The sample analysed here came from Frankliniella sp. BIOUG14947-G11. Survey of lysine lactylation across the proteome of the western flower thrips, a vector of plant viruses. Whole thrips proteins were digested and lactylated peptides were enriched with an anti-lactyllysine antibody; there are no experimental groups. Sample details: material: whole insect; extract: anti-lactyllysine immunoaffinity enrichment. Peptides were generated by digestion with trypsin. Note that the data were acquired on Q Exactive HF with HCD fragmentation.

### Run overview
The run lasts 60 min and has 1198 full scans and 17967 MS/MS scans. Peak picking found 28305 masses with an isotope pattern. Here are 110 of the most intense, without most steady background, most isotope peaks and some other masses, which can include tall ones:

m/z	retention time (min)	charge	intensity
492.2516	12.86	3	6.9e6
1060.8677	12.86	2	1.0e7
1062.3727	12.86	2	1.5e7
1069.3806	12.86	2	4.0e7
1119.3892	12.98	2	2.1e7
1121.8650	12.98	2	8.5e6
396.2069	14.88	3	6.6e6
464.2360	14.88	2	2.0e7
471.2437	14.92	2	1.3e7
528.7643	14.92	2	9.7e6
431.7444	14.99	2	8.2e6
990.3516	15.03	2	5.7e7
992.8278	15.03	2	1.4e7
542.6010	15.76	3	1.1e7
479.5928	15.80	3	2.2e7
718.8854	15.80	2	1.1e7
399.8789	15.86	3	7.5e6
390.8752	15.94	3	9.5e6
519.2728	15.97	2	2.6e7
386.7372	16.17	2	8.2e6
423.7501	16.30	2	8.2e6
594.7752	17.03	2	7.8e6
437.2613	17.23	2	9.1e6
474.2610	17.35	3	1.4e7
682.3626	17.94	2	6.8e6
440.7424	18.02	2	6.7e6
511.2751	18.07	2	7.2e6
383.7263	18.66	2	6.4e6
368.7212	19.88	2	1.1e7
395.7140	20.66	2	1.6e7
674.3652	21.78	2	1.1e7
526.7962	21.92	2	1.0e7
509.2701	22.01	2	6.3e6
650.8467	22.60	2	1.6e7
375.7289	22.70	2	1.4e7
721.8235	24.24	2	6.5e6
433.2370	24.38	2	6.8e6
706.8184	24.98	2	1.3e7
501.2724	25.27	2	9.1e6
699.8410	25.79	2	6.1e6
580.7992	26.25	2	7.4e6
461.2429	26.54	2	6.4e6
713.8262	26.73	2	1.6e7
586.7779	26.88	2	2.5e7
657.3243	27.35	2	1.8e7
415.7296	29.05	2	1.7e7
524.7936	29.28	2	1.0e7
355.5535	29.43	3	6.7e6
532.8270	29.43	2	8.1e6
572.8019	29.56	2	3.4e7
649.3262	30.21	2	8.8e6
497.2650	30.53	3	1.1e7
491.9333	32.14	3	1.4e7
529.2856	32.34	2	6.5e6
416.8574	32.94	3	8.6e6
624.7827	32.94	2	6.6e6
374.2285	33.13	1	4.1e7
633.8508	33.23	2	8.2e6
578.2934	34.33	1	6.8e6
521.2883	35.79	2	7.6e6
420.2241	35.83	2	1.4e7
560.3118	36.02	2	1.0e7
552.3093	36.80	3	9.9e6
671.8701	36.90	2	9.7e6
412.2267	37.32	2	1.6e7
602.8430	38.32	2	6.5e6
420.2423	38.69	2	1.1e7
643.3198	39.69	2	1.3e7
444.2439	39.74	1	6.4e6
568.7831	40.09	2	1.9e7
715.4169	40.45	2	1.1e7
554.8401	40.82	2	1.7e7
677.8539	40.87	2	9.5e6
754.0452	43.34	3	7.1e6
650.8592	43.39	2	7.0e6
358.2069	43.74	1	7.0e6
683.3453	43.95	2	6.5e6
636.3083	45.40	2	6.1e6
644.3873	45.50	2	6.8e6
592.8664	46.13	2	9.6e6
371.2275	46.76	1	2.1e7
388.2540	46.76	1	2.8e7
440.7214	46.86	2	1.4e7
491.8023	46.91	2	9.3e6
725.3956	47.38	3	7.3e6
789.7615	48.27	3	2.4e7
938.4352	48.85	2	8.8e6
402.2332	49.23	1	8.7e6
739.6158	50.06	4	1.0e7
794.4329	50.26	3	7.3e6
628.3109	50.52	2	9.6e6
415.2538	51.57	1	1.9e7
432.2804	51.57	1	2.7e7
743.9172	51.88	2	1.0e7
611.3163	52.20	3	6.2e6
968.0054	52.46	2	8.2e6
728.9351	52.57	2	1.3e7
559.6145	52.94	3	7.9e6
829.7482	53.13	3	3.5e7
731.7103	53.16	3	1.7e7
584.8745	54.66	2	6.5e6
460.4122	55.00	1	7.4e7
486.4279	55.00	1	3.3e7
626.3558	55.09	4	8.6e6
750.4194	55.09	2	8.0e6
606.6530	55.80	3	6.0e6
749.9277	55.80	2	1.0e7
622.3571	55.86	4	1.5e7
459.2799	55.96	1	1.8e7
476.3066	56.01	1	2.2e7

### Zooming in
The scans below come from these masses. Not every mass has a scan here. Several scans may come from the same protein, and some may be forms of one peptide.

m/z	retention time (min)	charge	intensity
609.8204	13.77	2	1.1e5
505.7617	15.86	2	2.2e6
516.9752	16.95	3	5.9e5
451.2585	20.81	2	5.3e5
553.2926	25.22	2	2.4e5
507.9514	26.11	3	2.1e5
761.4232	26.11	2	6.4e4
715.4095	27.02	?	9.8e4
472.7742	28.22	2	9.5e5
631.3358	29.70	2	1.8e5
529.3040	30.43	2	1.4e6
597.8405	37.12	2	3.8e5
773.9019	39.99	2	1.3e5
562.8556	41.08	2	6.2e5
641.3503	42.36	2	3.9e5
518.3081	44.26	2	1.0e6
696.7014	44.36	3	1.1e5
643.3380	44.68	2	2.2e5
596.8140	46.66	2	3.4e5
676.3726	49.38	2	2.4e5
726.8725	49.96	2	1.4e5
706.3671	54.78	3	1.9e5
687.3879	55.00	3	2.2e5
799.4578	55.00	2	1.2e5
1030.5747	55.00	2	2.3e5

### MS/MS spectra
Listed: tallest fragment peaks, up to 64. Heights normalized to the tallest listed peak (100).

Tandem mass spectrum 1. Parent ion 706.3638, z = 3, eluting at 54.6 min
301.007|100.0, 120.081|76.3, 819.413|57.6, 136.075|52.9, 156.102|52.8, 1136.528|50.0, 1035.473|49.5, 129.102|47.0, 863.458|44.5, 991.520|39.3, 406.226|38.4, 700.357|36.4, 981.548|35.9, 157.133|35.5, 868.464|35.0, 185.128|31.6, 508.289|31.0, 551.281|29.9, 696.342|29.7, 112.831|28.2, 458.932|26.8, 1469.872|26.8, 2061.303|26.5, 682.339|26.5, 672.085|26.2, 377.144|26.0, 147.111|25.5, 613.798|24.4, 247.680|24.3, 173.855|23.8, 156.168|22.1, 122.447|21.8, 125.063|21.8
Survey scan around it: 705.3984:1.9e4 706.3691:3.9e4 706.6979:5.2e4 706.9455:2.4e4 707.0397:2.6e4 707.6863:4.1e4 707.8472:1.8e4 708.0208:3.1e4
Interpretation: HGK[+72.0211]IFVGGLTSELSDDEIK
Assignment confidence: 35%
Other contenders: other, 65%
From: RNA-binding protein squid isoform X1 (LOC113216628, A0A6J1TFU9, Frankliniella occidentalis), if the peptide is right
Labelled peaks: 120.08 (imm. F), 129.10 (y1-H2O), 147.11 (y1), 406.23 (b7^2), 508.29 (b4), 682.34 (y13^2), 700.36 (precursor-H2O^3), 819.41 (y7), 868.46 (b8), 981.55 (b9), 1035.47 (y9), 1136.53 (y10)

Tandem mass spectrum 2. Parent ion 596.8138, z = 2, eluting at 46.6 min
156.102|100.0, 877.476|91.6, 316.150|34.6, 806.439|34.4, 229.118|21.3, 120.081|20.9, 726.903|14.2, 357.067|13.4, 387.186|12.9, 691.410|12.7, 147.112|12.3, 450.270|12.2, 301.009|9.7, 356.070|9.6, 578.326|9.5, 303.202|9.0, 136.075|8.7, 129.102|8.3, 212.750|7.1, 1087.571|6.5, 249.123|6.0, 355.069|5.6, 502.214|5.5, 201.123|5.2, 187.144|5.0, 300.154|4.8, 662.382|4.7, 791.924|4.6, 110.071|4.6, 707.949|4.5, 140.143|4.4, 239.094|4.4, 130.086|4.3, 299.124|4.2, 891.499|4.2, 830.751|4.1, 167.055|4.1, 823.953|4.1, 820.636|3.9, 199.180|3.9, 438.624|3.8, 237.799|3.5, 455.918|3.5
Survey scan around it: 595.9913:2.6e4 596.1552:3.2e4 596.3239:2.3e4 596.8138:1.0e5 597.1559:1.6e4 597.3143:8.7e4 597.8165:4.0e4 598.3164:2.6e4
Interpretation: DK[+72.0211]ADLQFGVK
Assignment confidence: 90%
Other contenders: -
From: Pyruvate kinase (LOC113205339, A0A6J1S674, Frankliniella occidentalis)
Labelled peaks: 120.08 (imm. F), 129.10 (y1-H2O), 130.09 (y1-NH3), 147.11 (y1), 201.12 (internal DL-CO), 229.12 (internal DL), 299.12 (b2-NH3), 300.15 (internal ADL), 303.20 (y3), 316.15 (b2), 387.19 (b3), 450.27 (y4), 502.21 (b4), 578.33 (y5), 691.41 (y6), 806.44 (y7), 877.48 (y8)

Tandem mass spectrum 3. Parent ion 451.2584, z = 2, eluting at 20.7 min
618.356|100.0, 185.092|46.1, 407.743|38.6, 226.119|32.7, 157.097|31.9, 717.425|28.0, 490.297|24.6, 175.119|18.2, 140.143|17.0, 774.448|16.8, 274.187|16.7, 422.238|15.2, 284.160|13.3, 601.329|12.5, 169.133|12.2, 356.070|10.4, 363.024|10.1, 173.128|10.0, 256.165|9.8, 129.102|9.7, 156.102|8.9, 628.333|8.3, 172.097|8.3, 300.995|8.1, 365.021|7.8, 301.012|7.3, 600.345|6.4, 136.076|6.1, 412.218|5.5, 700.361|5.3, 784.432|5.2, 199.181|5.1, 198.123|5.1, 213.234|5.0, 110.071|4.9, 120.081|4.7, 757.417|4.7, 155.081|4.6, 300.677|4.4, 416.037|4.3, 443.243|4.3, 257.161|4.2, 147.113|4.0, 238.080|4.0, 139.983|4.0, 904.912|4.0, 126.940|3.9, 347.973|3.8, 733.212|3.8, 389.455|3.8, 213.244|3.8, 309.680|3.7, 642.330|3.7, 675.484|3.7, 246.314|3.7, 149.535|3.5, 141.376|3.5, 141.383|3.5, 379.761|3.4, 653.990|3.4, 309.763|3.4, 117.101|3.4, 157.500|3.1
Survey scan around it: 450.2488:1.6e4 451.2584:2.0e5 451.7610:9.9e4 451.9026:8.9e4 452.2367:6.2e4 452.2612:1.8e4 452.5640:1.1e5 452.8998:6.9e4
Interpretation: SPVK[+72.0211]DRK
Assignment confidence: 70%
Other contenders: SPVKDRK[+72.0211], 10%; other, 20%
The fragments leave the site open.
From: Serine-arginine protein 55 isoform X1 (LOC113205626, A0A6J1SCT7, Frankliniella occidentalis), if the peptide is right
Labelled peaks (best match): 129.10 (y1-H2O), 147.11 (y1), 157.10 (a2), 185.09 (b2), 256.17 (a3), 284.16 (b3), 300.68 (y4-H2O^2), 309.68 (y4^2), 407.74 (y6^2), 600.35 (y4-H2O), 601.33 (y4-NH3), 618.36 (y4), 717.43 (y5)

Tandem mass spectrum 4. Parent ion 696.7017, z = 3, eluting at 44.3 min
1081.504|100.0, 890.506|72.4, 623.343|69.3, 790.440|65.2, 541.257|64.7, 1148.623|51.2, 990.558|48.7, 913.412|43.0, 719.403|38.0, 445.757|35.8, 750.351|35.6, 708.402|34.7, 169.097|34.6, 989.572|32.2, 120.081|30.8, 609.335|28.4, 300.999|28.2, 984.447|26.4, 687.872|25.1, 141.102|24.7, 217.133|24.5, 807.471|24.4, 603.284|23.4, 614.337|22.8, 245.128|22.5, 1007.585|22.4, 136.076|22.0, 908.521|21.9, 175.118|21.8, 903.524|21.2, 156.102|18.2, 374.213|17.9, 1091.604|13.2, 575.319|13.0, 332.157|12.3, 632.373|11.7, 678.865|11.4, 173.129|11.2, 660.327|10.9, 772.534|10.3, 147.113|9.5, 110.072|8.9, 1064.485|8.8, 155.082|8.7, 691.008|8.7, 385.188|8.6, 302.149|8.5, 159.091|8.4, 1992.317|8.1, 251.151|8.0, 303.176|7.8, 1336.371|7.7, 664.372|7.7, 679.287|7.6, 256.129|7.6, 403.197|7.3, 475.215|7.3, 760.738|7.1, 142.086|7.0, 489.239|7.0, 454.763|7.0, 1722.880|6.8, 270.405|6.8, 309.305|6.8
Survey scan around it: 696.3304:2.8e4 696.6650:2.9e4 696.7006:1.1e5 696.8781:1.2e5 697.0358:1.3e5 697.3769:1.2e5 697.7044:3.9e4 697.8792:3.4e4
Interpretation: K[+72.0211]VTHAVVTVPAYFNDAQR
Assignment confidence: 90%
Other contenders: -
From: Endoplasmic reticulum chaperone BIP (M4XXP6, Frankliniella occidentalis)
Labelled peaks: 110.07 (imm. H), 120.08 (imm. F), 136.08 (imm. Y), 141.10 (internal PA-CO), 142.09 (b2-NH3^2), 169.10 (internal PA), 173.13 (a1), 175.12 (y1), 302.15 (y5^2), 303.18 (y2), 332.16 (internal PAY), 374.21 (y3), 445.76 (b8-H2O^2), 454.76 (b8^2), 489.24 (y4), 541.26 (y9^2), 603.28 (y5), 609.34 (b5), 708.40 (b6), 750.35 (y6), 790.44 (b7-NH3), 807.47 (b7), 890.51 (b8-H2O), 908.52 (b8), 913.41 (y7), 984.45 (y8), 989.57 (b9-H2O), 990.56 (b9-NH3), 1007.59 (b9), 1064.49 (y9-NH3), 1081.50 (y9)

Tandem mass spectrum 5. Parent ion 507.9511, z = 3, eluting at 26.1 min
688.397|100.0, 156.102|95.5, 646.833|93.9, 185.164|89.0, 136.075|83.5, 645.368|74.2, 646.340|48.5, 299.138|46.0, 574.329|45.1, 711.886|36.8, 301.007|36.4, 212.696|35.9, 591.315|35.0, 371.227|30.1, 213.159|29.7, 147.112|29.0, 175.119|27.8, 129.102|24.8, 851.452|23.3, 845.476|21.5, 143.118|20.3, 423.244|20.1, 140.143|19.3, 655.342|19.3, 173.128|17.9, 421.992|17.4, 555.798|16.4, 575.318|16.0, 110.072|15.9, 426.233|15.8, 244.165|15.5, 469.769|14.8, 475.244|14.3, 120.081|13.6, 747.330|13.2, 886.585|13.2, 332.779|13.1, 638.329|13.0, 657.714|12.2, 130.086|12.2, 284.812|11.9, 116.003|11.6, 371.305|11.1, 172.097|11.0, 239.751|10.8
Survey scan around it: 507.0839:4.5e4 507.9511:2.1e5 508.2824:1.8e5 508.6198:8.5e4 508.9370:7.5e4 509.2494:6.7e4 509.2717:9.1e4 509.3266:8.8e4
Interpretation: VLQAGDHIINNK[+72.0211]K
Assignment confidence: 85%
Other contenders: other, 15%
From: RNA-binding protein squid isoform X1 (LOC113216628, A0A6J1TFU9, Frankliniella occidentalis)
Labelled peaks: 110.07 (imm. H), 129.10 (y1-H2O), 130.09 (y1-NH3), 147.11 (y1), 185.16 (a2), 213.16 (b2), 469.77 (y7^2), 555.80 (y9^2), 575.32 (y4), 591.32 (y10^2), 646.34 (y11-H2O^2), 646.83 (y11-NH3^2), 655.34 (y11^2), 688.40 (y5), 711.89 (y12^2)

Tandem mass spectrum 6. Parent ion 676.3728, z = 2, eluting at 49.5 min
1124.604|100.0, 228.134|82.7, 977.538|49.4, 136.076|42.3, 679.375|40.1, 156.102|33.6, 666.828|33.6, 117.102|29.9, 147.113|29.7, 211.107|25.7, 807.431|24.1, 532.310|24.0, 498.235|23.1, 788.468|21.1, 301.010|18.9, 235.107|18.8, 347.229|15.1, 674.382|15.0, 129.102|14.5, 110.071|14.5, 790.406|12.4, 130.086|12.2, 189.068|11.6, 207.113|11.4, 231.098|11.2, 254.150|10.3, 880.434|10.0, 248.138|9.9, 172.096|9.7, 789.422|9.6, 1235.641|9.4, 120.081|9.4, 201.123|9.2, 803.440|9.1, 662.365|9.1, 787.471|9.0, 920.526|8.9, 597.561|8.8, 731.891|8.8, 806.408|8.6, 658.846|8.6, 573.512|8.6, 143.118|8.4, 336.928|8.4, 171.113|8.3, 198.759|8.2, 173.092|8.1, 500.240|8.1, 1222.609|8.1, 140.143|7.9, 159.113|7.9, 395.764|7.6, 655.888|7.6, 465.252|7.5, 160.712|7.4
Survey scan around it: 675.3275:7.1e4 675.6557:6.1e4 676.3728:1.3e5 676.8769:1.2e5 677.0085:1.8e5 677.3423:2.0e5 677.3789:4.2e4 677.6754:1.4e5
Interpretation: VQFGIQFGQK[+72.0211]K
Assignment confidence: 90%
Other contenders: -
From: Pyruvate kinase (LOC113205339, A0A6J1S674, Frankliniella occidentalis)
Labelled peaks: 120.08 (imm. F), 129.10 (y1-H2O), 130.09 (y1-NH3), 143.12 (internal GI-CO), 147.11 (y1), 171.11 (internal GI), 211.11 (b2-NH3), 228.13 (b2), 347.23 (y2), 532.31 (y4), 679.38 (y5), 790.41 (y6-NH3), 807.43 (y6), 920.53 (y7), 977.54 (y8), 1124.60 (y9), 1235.64 (y10-NH3)

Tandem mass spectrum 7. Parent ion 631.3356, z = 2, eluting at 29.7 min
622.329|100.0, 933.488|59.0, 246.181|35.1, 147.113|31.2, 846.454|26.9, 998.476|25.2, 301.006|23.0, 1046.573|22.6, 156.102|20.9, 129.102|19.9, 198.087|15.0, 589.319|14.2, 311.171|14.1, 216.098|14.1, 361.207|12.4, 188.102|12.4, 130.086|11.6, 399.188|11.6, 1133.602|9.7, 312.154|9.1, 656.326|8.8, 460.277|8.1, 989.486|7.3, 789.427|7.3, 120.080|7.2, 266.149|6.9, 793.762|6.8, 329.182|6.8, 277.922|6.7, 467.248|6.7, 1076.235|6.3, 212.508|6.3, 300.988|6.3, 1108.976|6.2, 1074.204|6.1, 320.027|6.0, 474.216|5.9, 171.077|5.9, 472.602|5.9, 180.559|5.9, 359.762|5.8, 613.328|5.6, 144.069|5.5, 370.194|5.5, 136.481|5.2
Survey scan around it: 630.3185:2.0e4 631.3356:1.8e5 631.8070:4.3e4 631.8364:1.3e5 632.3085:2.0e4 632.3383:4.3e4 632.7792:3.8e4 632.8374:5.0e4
Interpretation: QSISGK[+72.0211]EVDVK
Assignment confidence: 90%
Other contenders: -
From: RNA-binding protein squid isoform X1 (LOC113216628, A0A6J1TFU9, Frankliniella occidentalis)
Labelled peaks: 129.10 (y1-H2O), 130.09 (y1-NH3), 147.11 (y1), 188.10 (a2), 198.09 (b2-H2O), 216.10 (b2), 246.18 (y2), 311.17 (b3-H2O), 312.15 (b3-NH3), 329.18 (b3), 361.21 (y3), 399.19 (b4-NH3), 460.28 (y4), 467.25 (y8^2), 474.22 (internal SGK[+72.0211]E), 589.32 (y5), 622.33 (precursor-H2O^2), 656.33 (b6-NH3), 789.43 (y6), 846.45 (y7), 933.49 (y8), 998.48 (b9-H2O), 1046.57 (y9), 1133.60 (y10)

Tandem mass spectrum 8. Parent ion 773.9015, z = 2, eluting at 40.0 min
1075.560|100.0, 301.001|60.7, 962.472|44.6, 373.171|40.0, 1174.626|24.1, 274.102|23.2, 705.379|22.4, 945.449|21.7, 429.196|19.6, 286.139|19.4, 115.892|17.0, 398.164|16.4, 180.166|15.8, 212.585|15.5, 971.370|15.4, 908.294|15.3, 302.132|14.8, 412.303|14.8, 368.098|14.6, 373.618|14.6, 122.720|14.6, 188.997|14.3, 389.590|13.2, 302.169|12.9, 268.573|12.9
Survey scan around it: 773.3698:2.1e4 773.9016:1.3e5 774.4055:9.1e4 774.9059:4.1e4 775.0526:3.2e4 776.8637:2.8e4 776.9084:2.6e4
Interpretation: VSDAVLQEAEK[+72.0211]SAK
Assignment confidence: 25%
Other contenders: VSDAVLQEAEKSAK[+72.0211], 15%; other, 60%
The fragments leave the site open.
From: Proteasome subunit alpha type (LOC113203455, A0A6J1S5C0, Frankliniella occidentalis), if the peptide is right
Labelled peaks (best match): 274.10 (internal SDA), 286.14 (internal DAV), 302.13 (b3), 373.17 (b4), 705.38 (y6), 945.45 (y8-NH3), 962.47 (y8), 1075.56 (y9), 1174.63 (y10)

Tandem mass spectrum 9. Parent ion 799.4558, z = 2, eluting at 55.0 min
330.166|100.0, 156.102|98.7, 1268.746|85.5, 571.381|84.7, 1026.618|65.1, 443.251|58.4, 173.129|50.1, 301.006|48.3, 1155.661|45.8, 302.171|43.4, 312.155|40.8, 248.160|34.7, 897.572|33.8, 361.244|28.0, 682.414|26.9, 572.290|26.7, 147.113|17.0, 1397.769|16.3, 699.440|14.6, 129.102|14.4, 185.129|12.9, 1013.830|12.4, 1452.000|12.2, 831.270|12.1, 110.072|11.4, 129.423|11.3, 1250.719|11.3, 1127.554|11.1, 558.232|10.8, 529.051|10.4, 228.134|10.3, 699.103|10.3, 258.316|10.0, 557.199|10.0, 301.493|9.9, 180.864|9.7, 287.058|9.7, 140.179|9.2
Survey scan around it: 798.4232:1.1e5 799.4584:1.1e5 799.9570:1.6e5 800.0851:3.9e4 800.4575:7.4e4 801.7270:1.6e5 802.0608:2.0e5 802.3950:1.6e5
Interpretation: K[+72.0211]ELEEVVQPIITK
Assignment confidence: 90%
Other contenders: -
From: Endoplasmic reticulum chaperone BIP (M4XXP6, Frankliniella occidentalis)
Labelled peaks: 129.10 (y1-H2O), 147.11 (y1), 173.13 (a1), 228.13 (internal VQ), 248.16 (y2), 302.17 (a2), 312.16 (b2-H2O), 330.17 (b2), 361.24 (y3), 443.25 (b3), 571.38 (y5), 572.29 (b4), 682.41 (y6-NH3), 699.44 (y6), 897.57 (y8), 1026.62 (y9), 1155.66 (y10), 1268.75 (y11)

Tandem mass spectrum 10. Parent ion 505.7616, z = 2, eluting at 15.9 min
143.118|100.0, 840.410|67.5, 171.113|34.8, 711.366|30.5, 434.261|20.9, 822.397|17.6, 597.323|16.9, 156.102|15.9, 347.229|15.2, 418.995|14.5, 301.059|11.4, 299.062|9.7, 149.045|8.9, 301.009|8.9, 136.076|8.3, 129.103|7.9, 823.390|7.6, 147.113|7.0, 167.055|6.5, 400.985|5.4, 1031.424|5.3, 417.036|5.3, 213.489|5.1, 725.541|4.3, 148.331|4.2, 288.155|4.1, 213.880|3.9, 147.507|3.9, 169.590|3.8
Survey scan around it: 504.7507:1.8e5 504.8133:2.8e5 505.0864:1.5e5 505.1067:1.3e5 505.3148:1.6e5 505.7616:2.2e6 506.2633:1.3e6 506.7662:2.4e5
Interpretation: AVENYSK[+72.0211]K
Assignment confidence: 90%
Other contenders: -
From: Pyruvate kinase (LOC113205339, A0A6J1S674, Frankliniella occidentalis)
Labelled peaks: 129.10 (y1-H2O), 136.08 (imm. Y), 143.12 (a2), 147.11 (y1), 171.11 (b2), 288.16 (internal SK[+72.0211]), 347.23 (y2), 434.26 (y3), 597.32 (y4), 711.37 (y5), 822.40 (y6-H2O), 823.39 (y6-NH3), 840.41 (y6)

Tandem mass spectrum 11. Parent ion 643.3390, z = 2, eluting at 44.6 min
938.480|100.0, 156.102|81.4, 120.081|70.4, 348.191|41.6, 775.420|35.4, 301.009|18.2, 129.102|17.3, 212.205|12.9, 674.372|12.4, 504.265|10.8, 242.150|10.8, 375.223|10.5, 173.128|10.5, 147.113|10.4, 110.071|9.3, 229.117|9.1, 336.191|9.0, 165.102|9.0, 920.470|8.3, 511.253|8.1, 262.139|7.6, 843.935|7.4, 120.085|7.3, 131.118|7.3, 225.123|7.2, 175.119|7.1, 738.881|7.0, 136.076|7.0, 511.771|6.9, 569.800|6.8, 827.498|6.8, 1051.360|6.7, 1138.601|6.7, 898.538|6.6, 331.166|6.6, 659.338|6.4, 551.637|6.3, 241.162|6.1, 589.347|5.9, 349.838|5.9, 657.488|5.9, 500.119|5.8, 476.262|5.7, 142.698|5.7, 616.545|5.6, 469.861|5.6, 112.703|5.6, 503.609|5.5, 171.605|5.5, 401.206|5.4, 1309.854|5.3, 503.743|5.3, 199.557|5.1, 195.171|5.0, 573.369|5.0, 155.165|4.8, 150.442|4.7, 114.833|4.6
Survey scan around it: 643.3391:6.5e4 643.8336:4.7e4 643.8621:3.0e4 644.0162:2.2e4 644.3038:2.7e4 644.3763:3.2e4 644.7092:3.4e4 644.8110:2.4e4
Interpretation: FK[+72.0211]YTAVELDK
Assignment confidence: 90%
Other contenders: -
From: Glutaredoxin-2, mitochondrial (LOC113209275, A0A6J1SMG2, Frankliniella occidentalis)
Labelled peaks: 120.08 (imm. F), 129.10 (y1-H2O), 136.08 (imm. Y), 147.11 (y1), 229.12 (internal VE), 262.14 (y2), 331.17 (b2-NH3), 348.19 (b2), 375.22 (y3), 504.27 (y4), 511.25 (b3), 569.80 (y9^2), 674.37 (y6), 775.42 (y7), 920.47 (y8-H2O), 938.48 (y8), 1138.60 (y9)

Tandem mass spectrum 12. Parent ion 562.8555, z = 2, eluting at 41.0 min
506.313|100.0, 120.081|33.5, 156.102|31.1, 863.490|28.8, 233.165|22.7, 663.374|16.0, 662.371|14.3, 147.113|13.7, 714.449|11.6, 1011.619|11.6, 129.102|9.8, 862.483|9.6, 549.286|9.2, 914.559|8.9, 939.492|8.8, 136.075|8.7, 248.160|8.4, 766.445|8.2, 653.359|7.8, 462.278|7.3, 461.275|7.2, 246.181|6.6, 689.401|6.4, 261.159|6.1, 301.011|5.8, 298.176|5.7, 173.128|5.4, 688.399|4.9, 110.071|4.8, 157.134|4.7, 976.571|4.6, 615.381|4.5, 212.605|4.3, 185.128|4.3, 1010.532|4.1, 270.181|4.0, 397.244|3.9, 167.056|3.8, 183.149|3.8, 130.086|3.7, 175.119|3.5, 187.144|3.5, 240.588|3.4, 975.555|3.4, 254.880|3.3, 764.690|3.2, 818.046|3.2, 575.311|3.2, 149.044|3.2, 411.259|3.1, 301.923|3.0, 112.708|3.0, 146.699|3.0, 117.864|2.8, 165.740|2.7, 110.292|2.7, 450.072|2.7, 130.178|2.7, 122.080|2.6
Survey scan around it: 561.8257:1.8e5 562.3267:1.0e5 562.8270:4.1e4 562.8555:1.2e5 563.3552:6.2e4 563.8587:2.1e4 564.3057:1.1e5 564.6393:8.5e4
Interpretation: IPK[+72.0211]VQQLVK
Assignment confidence: 90%
Other contenders: -
From: Endoplasmic reticulum chaperone BIP (M4XXP6, Frankliniella occidentalis)
Labelled peaks: 129.10 (y1-H2O), 130.09 (y1-NH3), 147.11 (y1), 183.15 (a2), 246.18 (y2), 397.24 (internal PK[+72.0211]V), 411.26 (b3), 506.31 (y8^2), 615.38 (y5), 653.36 (internal PK[+72.0211]VQQ), 714.45 (y6), 766.45 (b6), 914.56 (y7), 1011.62 (y8)

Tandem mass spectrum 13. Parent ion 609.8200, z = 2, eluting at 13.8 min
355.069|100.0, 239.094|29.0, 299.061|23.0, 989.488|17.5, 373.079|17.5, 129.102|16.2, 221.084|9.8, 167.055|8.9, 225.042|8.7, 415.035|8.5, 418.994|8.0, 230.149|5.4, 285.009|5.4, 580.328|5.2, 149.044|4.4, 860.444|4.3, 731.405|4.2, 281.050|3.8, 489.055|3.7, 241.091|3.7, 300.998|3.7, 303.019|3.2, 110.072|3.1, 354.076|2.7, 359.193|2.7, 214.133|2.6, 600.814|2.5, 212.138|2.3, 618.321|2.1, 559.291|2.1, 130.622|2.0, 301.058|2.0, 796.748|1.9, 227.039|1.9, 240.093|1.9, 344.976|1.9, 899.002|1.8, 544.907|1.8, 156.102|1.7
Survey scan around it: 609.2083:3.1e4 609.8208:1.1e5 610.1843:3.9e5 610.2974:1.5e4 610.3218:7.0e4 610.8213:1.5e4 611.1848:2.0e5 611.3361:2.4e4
Interpretation: TKEELDK[+72.0211]QR
Assignment confidence: 40%
Other contenders: other, 60%
From: Phosphatidylinositol transfer protein alpha isoform isoform X1 (LOC113217378, A0A6J1TN39, Frankliniella occidentalis), if the peptide is right
Labelled peaks: 212.14 (b2-H2O), 230.15 (b2), 359.19 (b3), 559.29 (y8^2), 600.81 (precursor-H2O^2), 618.32 (y4), 731.41 (y5), 860.44 (y6), 989.49 (y7)

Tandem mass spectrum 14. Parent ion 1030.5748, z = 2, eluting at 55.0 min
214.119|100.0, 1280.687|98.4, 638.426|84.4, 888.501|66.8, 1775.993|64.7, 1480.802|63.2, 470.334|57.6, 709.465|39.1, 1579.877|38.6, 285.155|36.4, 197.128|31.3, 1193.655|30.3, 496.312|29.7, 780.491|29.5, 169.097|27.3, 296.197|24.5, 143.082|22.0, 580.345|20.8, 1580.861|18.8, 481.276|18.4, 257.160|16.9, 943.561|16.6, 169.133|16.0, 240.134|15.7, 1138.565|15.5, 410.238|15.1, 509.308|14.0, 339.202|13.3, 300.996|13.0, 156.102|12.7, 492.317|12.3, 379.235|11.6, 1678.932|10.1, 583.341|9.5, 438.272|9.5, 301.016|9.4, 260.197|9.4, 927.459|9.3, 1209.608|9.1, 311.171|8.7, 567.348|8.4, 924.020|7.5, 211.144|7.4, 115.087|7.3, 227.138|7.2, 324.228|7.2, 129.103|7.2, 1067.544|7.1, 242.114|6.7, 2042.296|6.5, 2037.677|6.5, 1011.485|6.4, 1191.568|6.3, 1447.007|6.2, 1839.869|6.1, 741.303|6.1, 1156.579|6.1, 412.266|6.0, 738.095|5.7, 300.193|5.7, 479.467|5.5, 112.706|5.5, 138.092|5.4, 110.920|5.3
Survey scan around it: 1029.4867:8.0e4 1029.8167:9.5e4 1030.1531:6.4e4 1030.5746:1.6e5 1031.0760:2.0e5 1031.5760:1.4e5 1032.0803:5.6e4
Interpretation: AAAAPVVK[+72.0211]SYSYAAPAPIIK
Assignment confidence: 90%
Other contenders: -
From: Cuticle protein 16.5-like (LOC113212471, A0A6J1T195, Frankliniella occidentalis)
Labelled peaks: 115.09 (a2), 129.10 (y1-H2O), 143.08 (b2), 169.10 (internal AP), 169.13 (internal PV-CO), 197.13 (internal PV), 211.14 (internal PI), 214.12 (b3), 240.13 (internal AAP), 257.16 (a4), 260.20 (y2), 285.16 (b4), 296.20 (internal PVV), 300.19 (internal VK[+72.0211]), 311.17 (internal AAAP), 324.23 (internal PII), 339.20 (internal AAPV), 379.24 (internal PAPI), 470.33 (y4), 481.28 (b6), 492.32 (internal PAPII), 496.31 (internal PVVK[+72.0211]), 580.35 (b7), 583.34 (internal PVVK[+72.0211]S), 638.43 (y6), 709.47 (y7), 780.49 (y8), 888.50 (y16^2), 924.02 (y17^2), 943.56 (y9), 1193.66 (y11), 1280.69 (y12), 1480.80 (y13), 1579.88 (y14), 1678.93 (y15), 1775.99 (y16)

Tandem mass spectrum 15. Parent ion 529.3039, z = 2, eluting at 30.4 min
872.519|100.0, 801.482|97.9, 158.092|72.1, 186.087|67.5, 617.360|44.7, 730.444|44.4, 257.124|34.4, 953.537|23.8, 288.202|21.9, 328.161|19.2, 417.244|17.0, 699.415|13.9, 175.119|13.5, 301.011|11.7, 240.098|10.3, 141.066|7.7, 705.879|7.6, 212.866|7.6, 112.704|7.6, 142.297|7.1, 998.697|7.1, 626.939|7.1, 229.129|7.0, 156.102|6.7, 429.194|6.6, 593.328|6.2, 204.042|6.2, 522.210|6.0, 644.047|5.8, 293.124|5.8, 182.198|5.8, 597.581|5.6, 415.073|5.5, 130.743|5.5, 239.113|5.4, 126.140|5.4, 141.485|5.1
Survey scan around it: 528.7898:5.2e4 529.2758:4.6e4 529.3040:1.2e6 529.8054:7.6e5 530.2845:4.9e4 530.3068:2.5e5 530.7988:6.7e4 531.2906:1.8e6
Interpretation: NAAAIK[+72.0211]EIR
Assignment confidence: 90%
Other contenders: -
From: Pyruvate kinase (LOC113205339, A0A6J1S674, Frankliniella occidentalis)
Labelled peaks: 158.09 (a2), 175.12 (y1), 186.09 (b2), 229.13 (a3), 239.11 (b3-H2O), 240.10 (b3-NH3), 257.12 (b3), 288.20 (y2), 328.16 (b4), 417.24 (y3), 617.36 (y4), 730.44 (y5), 801.48 (y6), 872.52 (y7)

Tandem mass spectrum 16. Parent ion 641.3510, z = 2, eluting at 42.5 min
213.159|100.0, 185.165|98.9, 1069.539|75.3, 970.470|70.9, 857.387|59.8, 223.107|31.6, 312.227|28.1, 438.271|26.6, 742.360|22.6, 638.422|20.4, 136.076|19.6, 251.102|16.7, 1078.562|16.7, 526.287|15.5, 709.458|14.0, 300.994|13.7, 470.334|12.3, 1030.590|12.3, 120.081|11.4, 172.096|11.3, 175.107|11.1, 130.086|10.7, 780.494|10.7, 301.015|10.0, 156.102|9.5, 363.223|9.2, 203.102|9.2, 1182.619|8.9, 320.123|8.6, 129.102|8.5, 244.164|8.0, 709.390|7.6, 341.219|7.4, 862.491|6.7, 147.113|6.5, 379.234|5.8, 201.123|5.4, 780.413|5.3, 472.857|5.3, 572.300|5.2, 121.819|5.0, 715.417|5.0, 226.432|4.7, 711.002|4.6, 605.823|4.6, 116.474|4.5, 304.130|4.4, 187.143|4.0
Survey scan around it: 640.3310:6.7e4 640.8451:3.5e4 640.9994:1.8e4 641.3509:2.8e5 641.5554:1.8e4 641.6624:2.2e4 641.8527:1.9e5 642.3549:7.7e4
Interpretation: SYSYAAPAPIIK via the M+1 peak
Assignment confidence: 99%
Other contenders: -
From: Cuticle protein 16.5-like (LOC113212471, A0A6J1T195, Frankliniella occidentalis)
Labelled peaks: 129.10 (y1-H2O), 130.09 (y1-NH3), 136.08 (imm. Y), 147.11 (y1), 223.11 (a2), 251.10 (b2), 320.12 (b3-H2O), 470.33 (y4), 638.42 (y6), 709.46 (y7), 780.49 (y8), 1030.59 (y10)

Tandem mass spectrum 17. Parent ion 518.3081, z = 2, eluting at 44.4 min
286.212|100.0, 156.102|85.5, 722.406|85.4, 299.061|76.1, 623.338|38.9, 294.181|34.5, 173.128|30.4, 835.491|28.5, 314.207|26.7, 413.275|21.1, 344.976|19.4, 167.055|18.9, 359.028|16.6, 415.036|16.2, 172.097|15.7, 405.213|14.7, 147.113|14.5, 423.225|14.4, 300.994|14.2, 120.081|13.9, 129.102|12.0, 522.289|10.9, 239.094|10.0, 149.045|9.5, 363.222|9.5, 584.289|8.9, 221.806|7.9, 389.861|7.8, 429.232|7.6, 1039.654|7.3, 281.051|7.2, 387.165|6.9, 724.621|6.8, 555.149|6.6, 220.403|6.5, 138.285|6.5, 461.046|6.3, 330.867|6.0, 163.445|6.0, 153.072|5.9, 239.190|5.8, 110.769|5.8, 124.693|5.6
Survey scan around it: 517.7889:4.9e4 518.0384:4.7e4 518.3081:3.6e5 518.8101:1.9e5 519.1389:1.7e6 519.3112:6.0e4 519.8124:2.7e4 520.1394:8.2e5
Interpretation: K[+72.0211]LVTVEFK
Assignment confidence: 90%
Other contenders: -
From: Phosphatidylinositol transfer protein alpha isoform isoform X1 (LOC113217378, A0A6J1TN39, Frankliniella occidentalis)
Labelled peaks: 120.08 (imm. F), 129.10 (y1-H2O), 147.11 (y1), 173.13 (a1), 286.21 (a2), 294.18 (y2), 314.21 (b2), 405.21 (y3-H2O), 413.28 (b3), 423.23 (y3), 429.23 (internal VTVE), 522.29 (y4), 623.34 (y5), 722.41 (y6), 835.49 (y7)

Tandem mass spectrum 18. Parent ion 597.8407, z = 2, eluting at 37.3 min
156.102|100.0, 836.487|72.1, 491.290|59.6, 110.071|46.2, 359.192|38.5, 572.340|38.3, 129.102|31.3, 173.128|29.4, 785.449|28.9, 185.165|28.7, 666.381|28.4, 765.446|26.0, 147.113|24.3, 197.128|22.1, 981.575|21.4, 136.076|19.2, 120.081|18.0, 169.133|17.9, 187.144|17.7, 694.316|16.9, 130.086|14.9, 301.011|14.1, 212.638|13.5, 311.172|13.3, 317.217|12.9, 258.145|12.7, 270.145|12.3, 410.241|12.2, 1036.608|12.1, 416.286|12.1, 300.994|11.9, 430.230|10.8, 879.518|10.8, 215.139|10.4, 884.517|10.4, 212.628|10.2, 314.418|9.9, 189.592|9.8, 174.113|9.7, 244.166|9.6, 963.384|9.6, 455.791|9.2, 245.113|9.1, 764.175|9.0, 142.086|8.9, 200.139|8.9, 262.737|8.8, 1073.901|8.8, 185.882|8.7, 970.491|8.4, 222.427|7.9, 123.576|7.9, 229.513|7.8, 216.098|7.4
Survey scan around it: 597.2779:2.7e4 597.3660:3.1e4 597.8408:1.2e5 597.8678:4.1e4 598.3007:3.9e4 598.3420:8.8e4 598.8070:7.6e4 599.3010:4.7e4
Interpretation: TGK[+72.0211]AVSYVGLK
Assignment confidence: 90%
Other contenders: -
From: Copper transport protein ATOX1 (LOC113206807, A0A6J1SJX9, Frankliniella occidentalis)
Labelled peaks: 129.10 (y1-H2O), 130.09 (y1-NH3), 136.08 (imm. Y), 147.11 (y1), 258.15 (internal AVS), 317.22 (y3), 359.19 (b3), 416.29 (y4), 430.23 (b4), 666.38 (y6), 765.45 (y7), 836.49 (y8), 1036.61 (y9)

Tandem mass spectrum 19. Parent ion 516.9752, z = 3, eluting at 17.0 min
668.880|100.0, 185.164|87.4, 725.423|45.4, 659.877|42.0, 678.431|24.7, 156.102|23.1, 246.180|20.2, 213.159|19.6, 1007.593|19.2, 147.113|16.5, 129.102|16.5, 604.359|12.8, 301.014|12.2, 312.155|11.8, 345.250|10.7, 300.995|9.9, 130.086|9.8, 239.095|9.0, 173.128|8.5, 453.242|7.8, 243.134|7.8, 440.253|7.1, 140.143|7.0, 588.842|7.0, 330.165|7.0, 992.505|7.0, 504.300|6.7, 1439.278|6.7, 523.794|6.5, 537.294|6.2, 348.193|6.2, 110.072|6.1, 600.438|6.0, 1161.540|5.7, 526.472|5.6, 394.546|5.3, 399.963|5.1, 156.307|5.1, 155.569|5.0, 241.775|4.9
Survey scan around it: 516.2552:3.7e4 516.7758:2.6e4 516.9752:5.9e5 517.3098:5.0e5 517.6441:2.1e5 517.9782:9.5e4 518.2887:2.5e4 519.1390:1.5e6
Interpretation: VIEK[+72.0211]NSKPHVVVK
Assignment confidence: 90%
Other contenders: -
From: Endoplasmic reticulum chaperone BIP (M4XXP6, Frankliniella occidentalis)
Labelled peaks: 110.07 (imm. H), 129.10 (y1-H2O), 130.09 (y1-NH3), 147.11 (y1), 173.13 (y3^2), 185.16 (a2), 213.16 (b2), 243.13 (internal IE), 246.18 (y2), 312.16 (internal EK[+72.0211]-H2O), 330.17 (internal EK[+72.0211]), 345.25 (y3), 504.30 (y9^2), 604.36 (y10^2), 659.88 (y11-H2O^2), 668.88 (y11^2), 678.43 (y6), 725.42 (y12^2), 1007.59 (y9)

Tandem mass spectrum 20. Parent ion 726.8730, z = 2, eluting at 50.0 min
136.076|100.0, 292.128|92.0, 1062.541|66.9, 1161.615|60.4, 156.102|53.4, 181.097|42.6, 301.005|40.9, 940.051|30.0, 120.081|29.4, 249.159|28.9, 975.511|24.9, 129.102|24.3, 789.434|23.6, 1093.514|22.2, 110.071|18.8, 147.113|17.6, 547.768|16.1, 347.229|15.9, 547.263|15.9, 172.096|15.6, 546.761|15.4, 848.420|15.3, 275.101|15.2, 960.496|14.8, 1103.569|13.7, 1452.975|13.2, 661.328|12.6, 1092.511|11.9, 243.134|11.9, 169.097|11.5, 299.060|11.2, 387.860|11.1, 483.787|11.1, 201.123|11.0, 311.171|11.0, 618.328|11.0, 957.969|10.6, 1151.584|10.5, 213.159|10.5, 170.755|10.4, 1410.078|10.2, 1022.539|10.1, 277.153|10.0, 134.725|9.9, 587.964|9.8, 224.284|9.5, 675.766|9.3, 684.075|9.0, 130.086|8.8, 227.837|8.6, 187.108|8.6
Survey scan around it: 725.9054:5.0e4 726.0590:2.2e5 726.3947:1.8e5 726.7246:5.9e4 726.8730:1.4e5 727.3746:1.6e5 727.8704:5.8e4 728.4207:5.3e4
Interpretation: YQVSWVEDVK[+72.0211]K
Assignment confidence: 90%
Other contenders: -
From: Translocon-associated protein subunit delta (LOC113202734, A0A6J1RVN2, Frankliniella occidentalis)
Labelled peaks: 129.10 (y1-H2O), 130.09 (y1-NH3), 136.08 (imm. Y), 147.11 (y1), 275.10 (b2-NH3), 292.13 (b2), 347.23 (y2), 789.43 (y6), 975.51 (y7), 1062.54 (y8), 1161.62 (y9)

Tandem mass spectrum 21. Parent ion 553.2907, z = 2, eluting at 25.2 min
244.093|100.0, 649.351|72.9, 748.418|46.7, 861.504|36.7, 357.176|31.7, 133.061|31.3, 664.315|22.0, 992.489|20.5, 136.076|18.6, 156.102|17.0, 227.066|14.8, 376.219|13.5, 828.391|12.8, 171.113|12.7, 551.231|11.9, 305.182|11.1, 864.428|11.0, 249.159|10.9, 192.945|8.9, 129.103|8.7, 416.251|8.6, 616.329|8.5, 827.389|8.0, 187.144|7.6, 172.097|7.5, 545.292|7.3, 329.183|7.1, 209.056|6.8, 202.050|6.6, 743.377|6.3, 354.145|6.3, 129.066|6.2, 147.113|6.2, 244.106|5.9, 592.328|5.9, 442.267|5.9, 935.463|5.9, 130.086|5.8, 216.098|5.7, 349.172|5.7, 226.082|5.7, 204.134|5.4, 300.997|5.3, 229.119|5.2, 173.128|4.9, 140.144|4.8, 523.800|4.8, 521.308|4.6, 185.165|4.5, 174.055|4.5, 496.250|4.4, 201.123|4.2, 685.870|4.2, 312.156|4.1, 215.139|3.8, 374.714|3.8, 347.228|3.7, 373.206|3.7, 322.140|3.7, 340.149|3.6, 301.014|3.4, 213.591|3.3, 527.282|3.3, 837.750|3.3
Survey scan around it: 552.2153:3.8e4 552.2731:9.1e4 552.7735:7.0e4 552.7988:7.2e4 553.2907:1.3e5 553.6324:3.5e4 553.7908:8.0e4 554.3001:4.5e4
Interpretation: LGAK[+72.0211]LSDSDK
Assignment confidence: 40%
Other contenders: other, 60%
From: Endoplasmic reticulum chaperone BIP (M4XXP6, Frankliniella occidentalis), if the peptide is right
Labelled peaks: 129.10 (y1-H2O), 130.09 (y1-NH3), 147.11 (y1), 171.11 (b2), 349.17 (y3), 442.27 (b4), 551.23 (y5), 664.32 (y6), 864.43 (y7), 935.46 (y8), 992.49 (y9)

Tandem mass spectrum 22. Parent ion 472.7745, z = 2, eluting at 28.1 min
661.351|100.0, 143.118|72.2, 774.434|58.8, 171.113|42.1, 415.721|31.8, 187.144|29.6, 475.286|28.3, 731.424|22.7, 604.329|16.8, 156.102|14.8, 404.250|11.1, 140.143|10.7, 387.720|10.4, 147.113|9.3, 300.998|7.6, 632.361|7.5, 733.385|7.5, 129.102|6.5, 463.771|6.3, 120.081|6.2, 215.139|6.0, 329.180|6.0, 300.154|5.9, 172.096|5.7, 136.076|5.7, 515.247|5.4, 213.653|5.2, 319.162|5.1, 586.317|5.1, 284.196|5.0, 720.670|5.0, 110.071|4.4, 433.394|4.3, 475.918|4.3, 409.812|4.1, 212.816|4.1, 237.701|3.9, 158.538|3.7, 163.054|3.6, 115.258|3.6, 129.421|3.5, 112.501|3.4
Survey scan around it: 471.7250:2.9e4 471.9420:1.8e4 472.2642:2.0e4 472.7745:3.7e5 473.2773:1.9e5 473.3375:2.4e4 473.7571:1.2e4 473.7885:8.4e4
Interpretation: GILGEAGK[+72.0211]K
Assignment confidence: 90%
Other contenders: -
From: Pyruvate kinase (LOC113205339, A0A6J1S674, Frankliniella occidentalis)
Labelled peaks: 129.10 (y1-H2O), 143.12 (a2), 147.11 (y1), 171.11 (b2), 284.20 (b3), 300.15 (internal LGE), 329.18 (internal AGK[+72.0211]), 387.72 (y7^2), 404.25 (y3), 463.77 (precursor-H2O^2), 475.29 (y4), 586.32 (y5-H2O), 604.33 (y5), 661.35 (y6), 774.43 (y7)

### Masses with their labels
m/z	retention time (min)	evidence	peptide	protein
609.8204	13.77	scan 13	TKEELDK[+72.0211]QR (only a guess)	Phosphatidylinositol transfer protein alpha isoform isoform X1 (A0A6J1TN39), if the peptide is right
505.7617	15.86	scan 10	AVENYSK[+72.0211]K	Pyruvate kinase (A0A6J1S674)
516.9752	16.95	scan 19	VIEK[+72.0211]NSKPHVVVK	Endoplasmic reticulum chaperone BIP (M4XXP6)
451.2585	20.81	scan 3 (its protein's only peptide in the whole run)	SPVK[+72.0211]DRK (uncertain)	Serine-arginine protein 55 isoform X1 (A0A6J1SCT7), if the peptide is right (rests on one peptide)
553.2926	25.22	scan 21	LGAK[+72.0211]LSDSDK (only a guess)	Endoplasmic reticulum chaperone BIP (M4XXP6), if the peptide is right
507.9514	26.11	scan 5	VLQAGDHIINNK[+72.0211]K	RNA-binding protein squid isoform X1 (A0A6J1TFU9)
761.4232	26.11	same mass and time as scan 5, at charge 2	VLQAGDHIINNK[+72.0211]K	RNA-binding protein squid isoform X1 (A0A6J1TFU9)
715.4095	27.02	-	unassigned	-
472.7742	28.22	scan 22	GILGEAGK[+72.0211]K	Pyruvate kinase (A0A6J1S674)
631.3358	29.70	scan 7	QSISGK[+72.0211]EVDVK	RNA-binding protein squid isoform X1 (A0A6J1TFU9)
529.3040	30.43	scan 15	NAAAIK[+72.0211]EIR	Pyruvate kinase (A0A6J1S674)
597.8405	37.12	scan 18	TGK[+72.0211]AVSYVGLK	Copper transport protein ATOX1 (A0A6J1SJX9)
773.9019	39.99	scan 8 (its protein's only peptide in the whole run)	VSDAVLQEAEK[+72.0211]SAK (only a guess)	Proteasome subunit alpha type (A0A6J1S5C0), if the peptide is right (rests on one peptide)
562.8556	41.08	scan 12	IPK[+72.0211]VQQLVK	Endoplasmic reticulum chaperone BIP (M4XXP6)
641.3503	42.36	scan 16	SYSYAAPAPIIK via the M+1 peak	Cuticle protein 16.5-like (A0A6J1T195)
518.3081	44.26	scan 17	K[+72.0211]LVTVEFK	Phosphatidylinositol transfer protein alpha isoform isoform X1 (A0A6J1TN39)
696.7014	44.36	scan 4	K[+72.0211]VTHAVVTVPAYFNDAQR	Endoplasmic reticulum chaperone BIP (M4XXP6)
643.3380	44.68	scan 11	FK[+72.0211]YTAVELDK	Glutaredoxin-2, mitochondrial (A0A6J1SMG2)
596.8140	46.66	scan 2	DK[+72.0211]ADLQFGVK	Pyruvate kinase (A0A6J1S674)
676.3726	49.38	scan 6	VQFGIQFGQK[+72.0211]K	Pyruvate kinase (A0A6J1S674)
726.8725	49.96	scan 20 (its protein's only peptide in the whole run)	YQVSWVEDVK[+72.0211]K	Translocon-associated protein subunit delta (A0A6J1RVN2) (rests on one peptide)
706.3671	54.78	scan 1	HGK[+72.0211]IFVGGLTSELSDDEIK (only a guess)	RNA-binding protein squid isoform X1 (A0A6J1TFU9), if the peptide is right
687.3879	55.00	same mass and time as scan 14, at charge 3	AAAAPVVK[+72.0211]SYSYAAPAPIIK	Cuticle protein 16.5-like (A0A6J1T195)
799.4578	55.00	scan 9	K[+72.0211]ELEEVVQPIITK	Endoplasmic reticulum chaperone BIP (M4XXP6)
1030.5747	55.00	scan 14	AAAAPVVK[+72.0211]SYSYAAPAPIIK	Cuticle protein 16.5-like (A0A6J1T195)

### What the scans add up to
- Scans 2, 6, 10, 15 and 22: 5 peptides of Pyruvate kinase (LOC113205339, A0A6J1S674, Frankliniella occidentalis). These scans cover residues 136-143, 267-276, 289-306 and 532-542 of its 573 residues.
- Scans 4, 9, 12 and 19: 4 peptides of Endoplasmic reticulum chaperone BIP (M4XXP6, Frankliniella occidentalis). These scans cover residues 121-133, 165-182, 369-377 and 622-634 of its 660 residues. Scan 21 may belong here too.
- Scans 5 and 7: 2 peptides of RNA-binding protein squid isoform X1 (LOC113216628, A0A6J1TFU9, Frankliniella occidentalis). These scans cover residues 105-117 and 191-201 of its 306 residues. Scan 1 may belong here too.
- Scans 14 and 16: 2 peptides of Cuticle protein 16.5-like (LOC113212471, A0A6J1T195, Frankliniella occidentalis). These scans cover residues 146-165 of its 225 residues.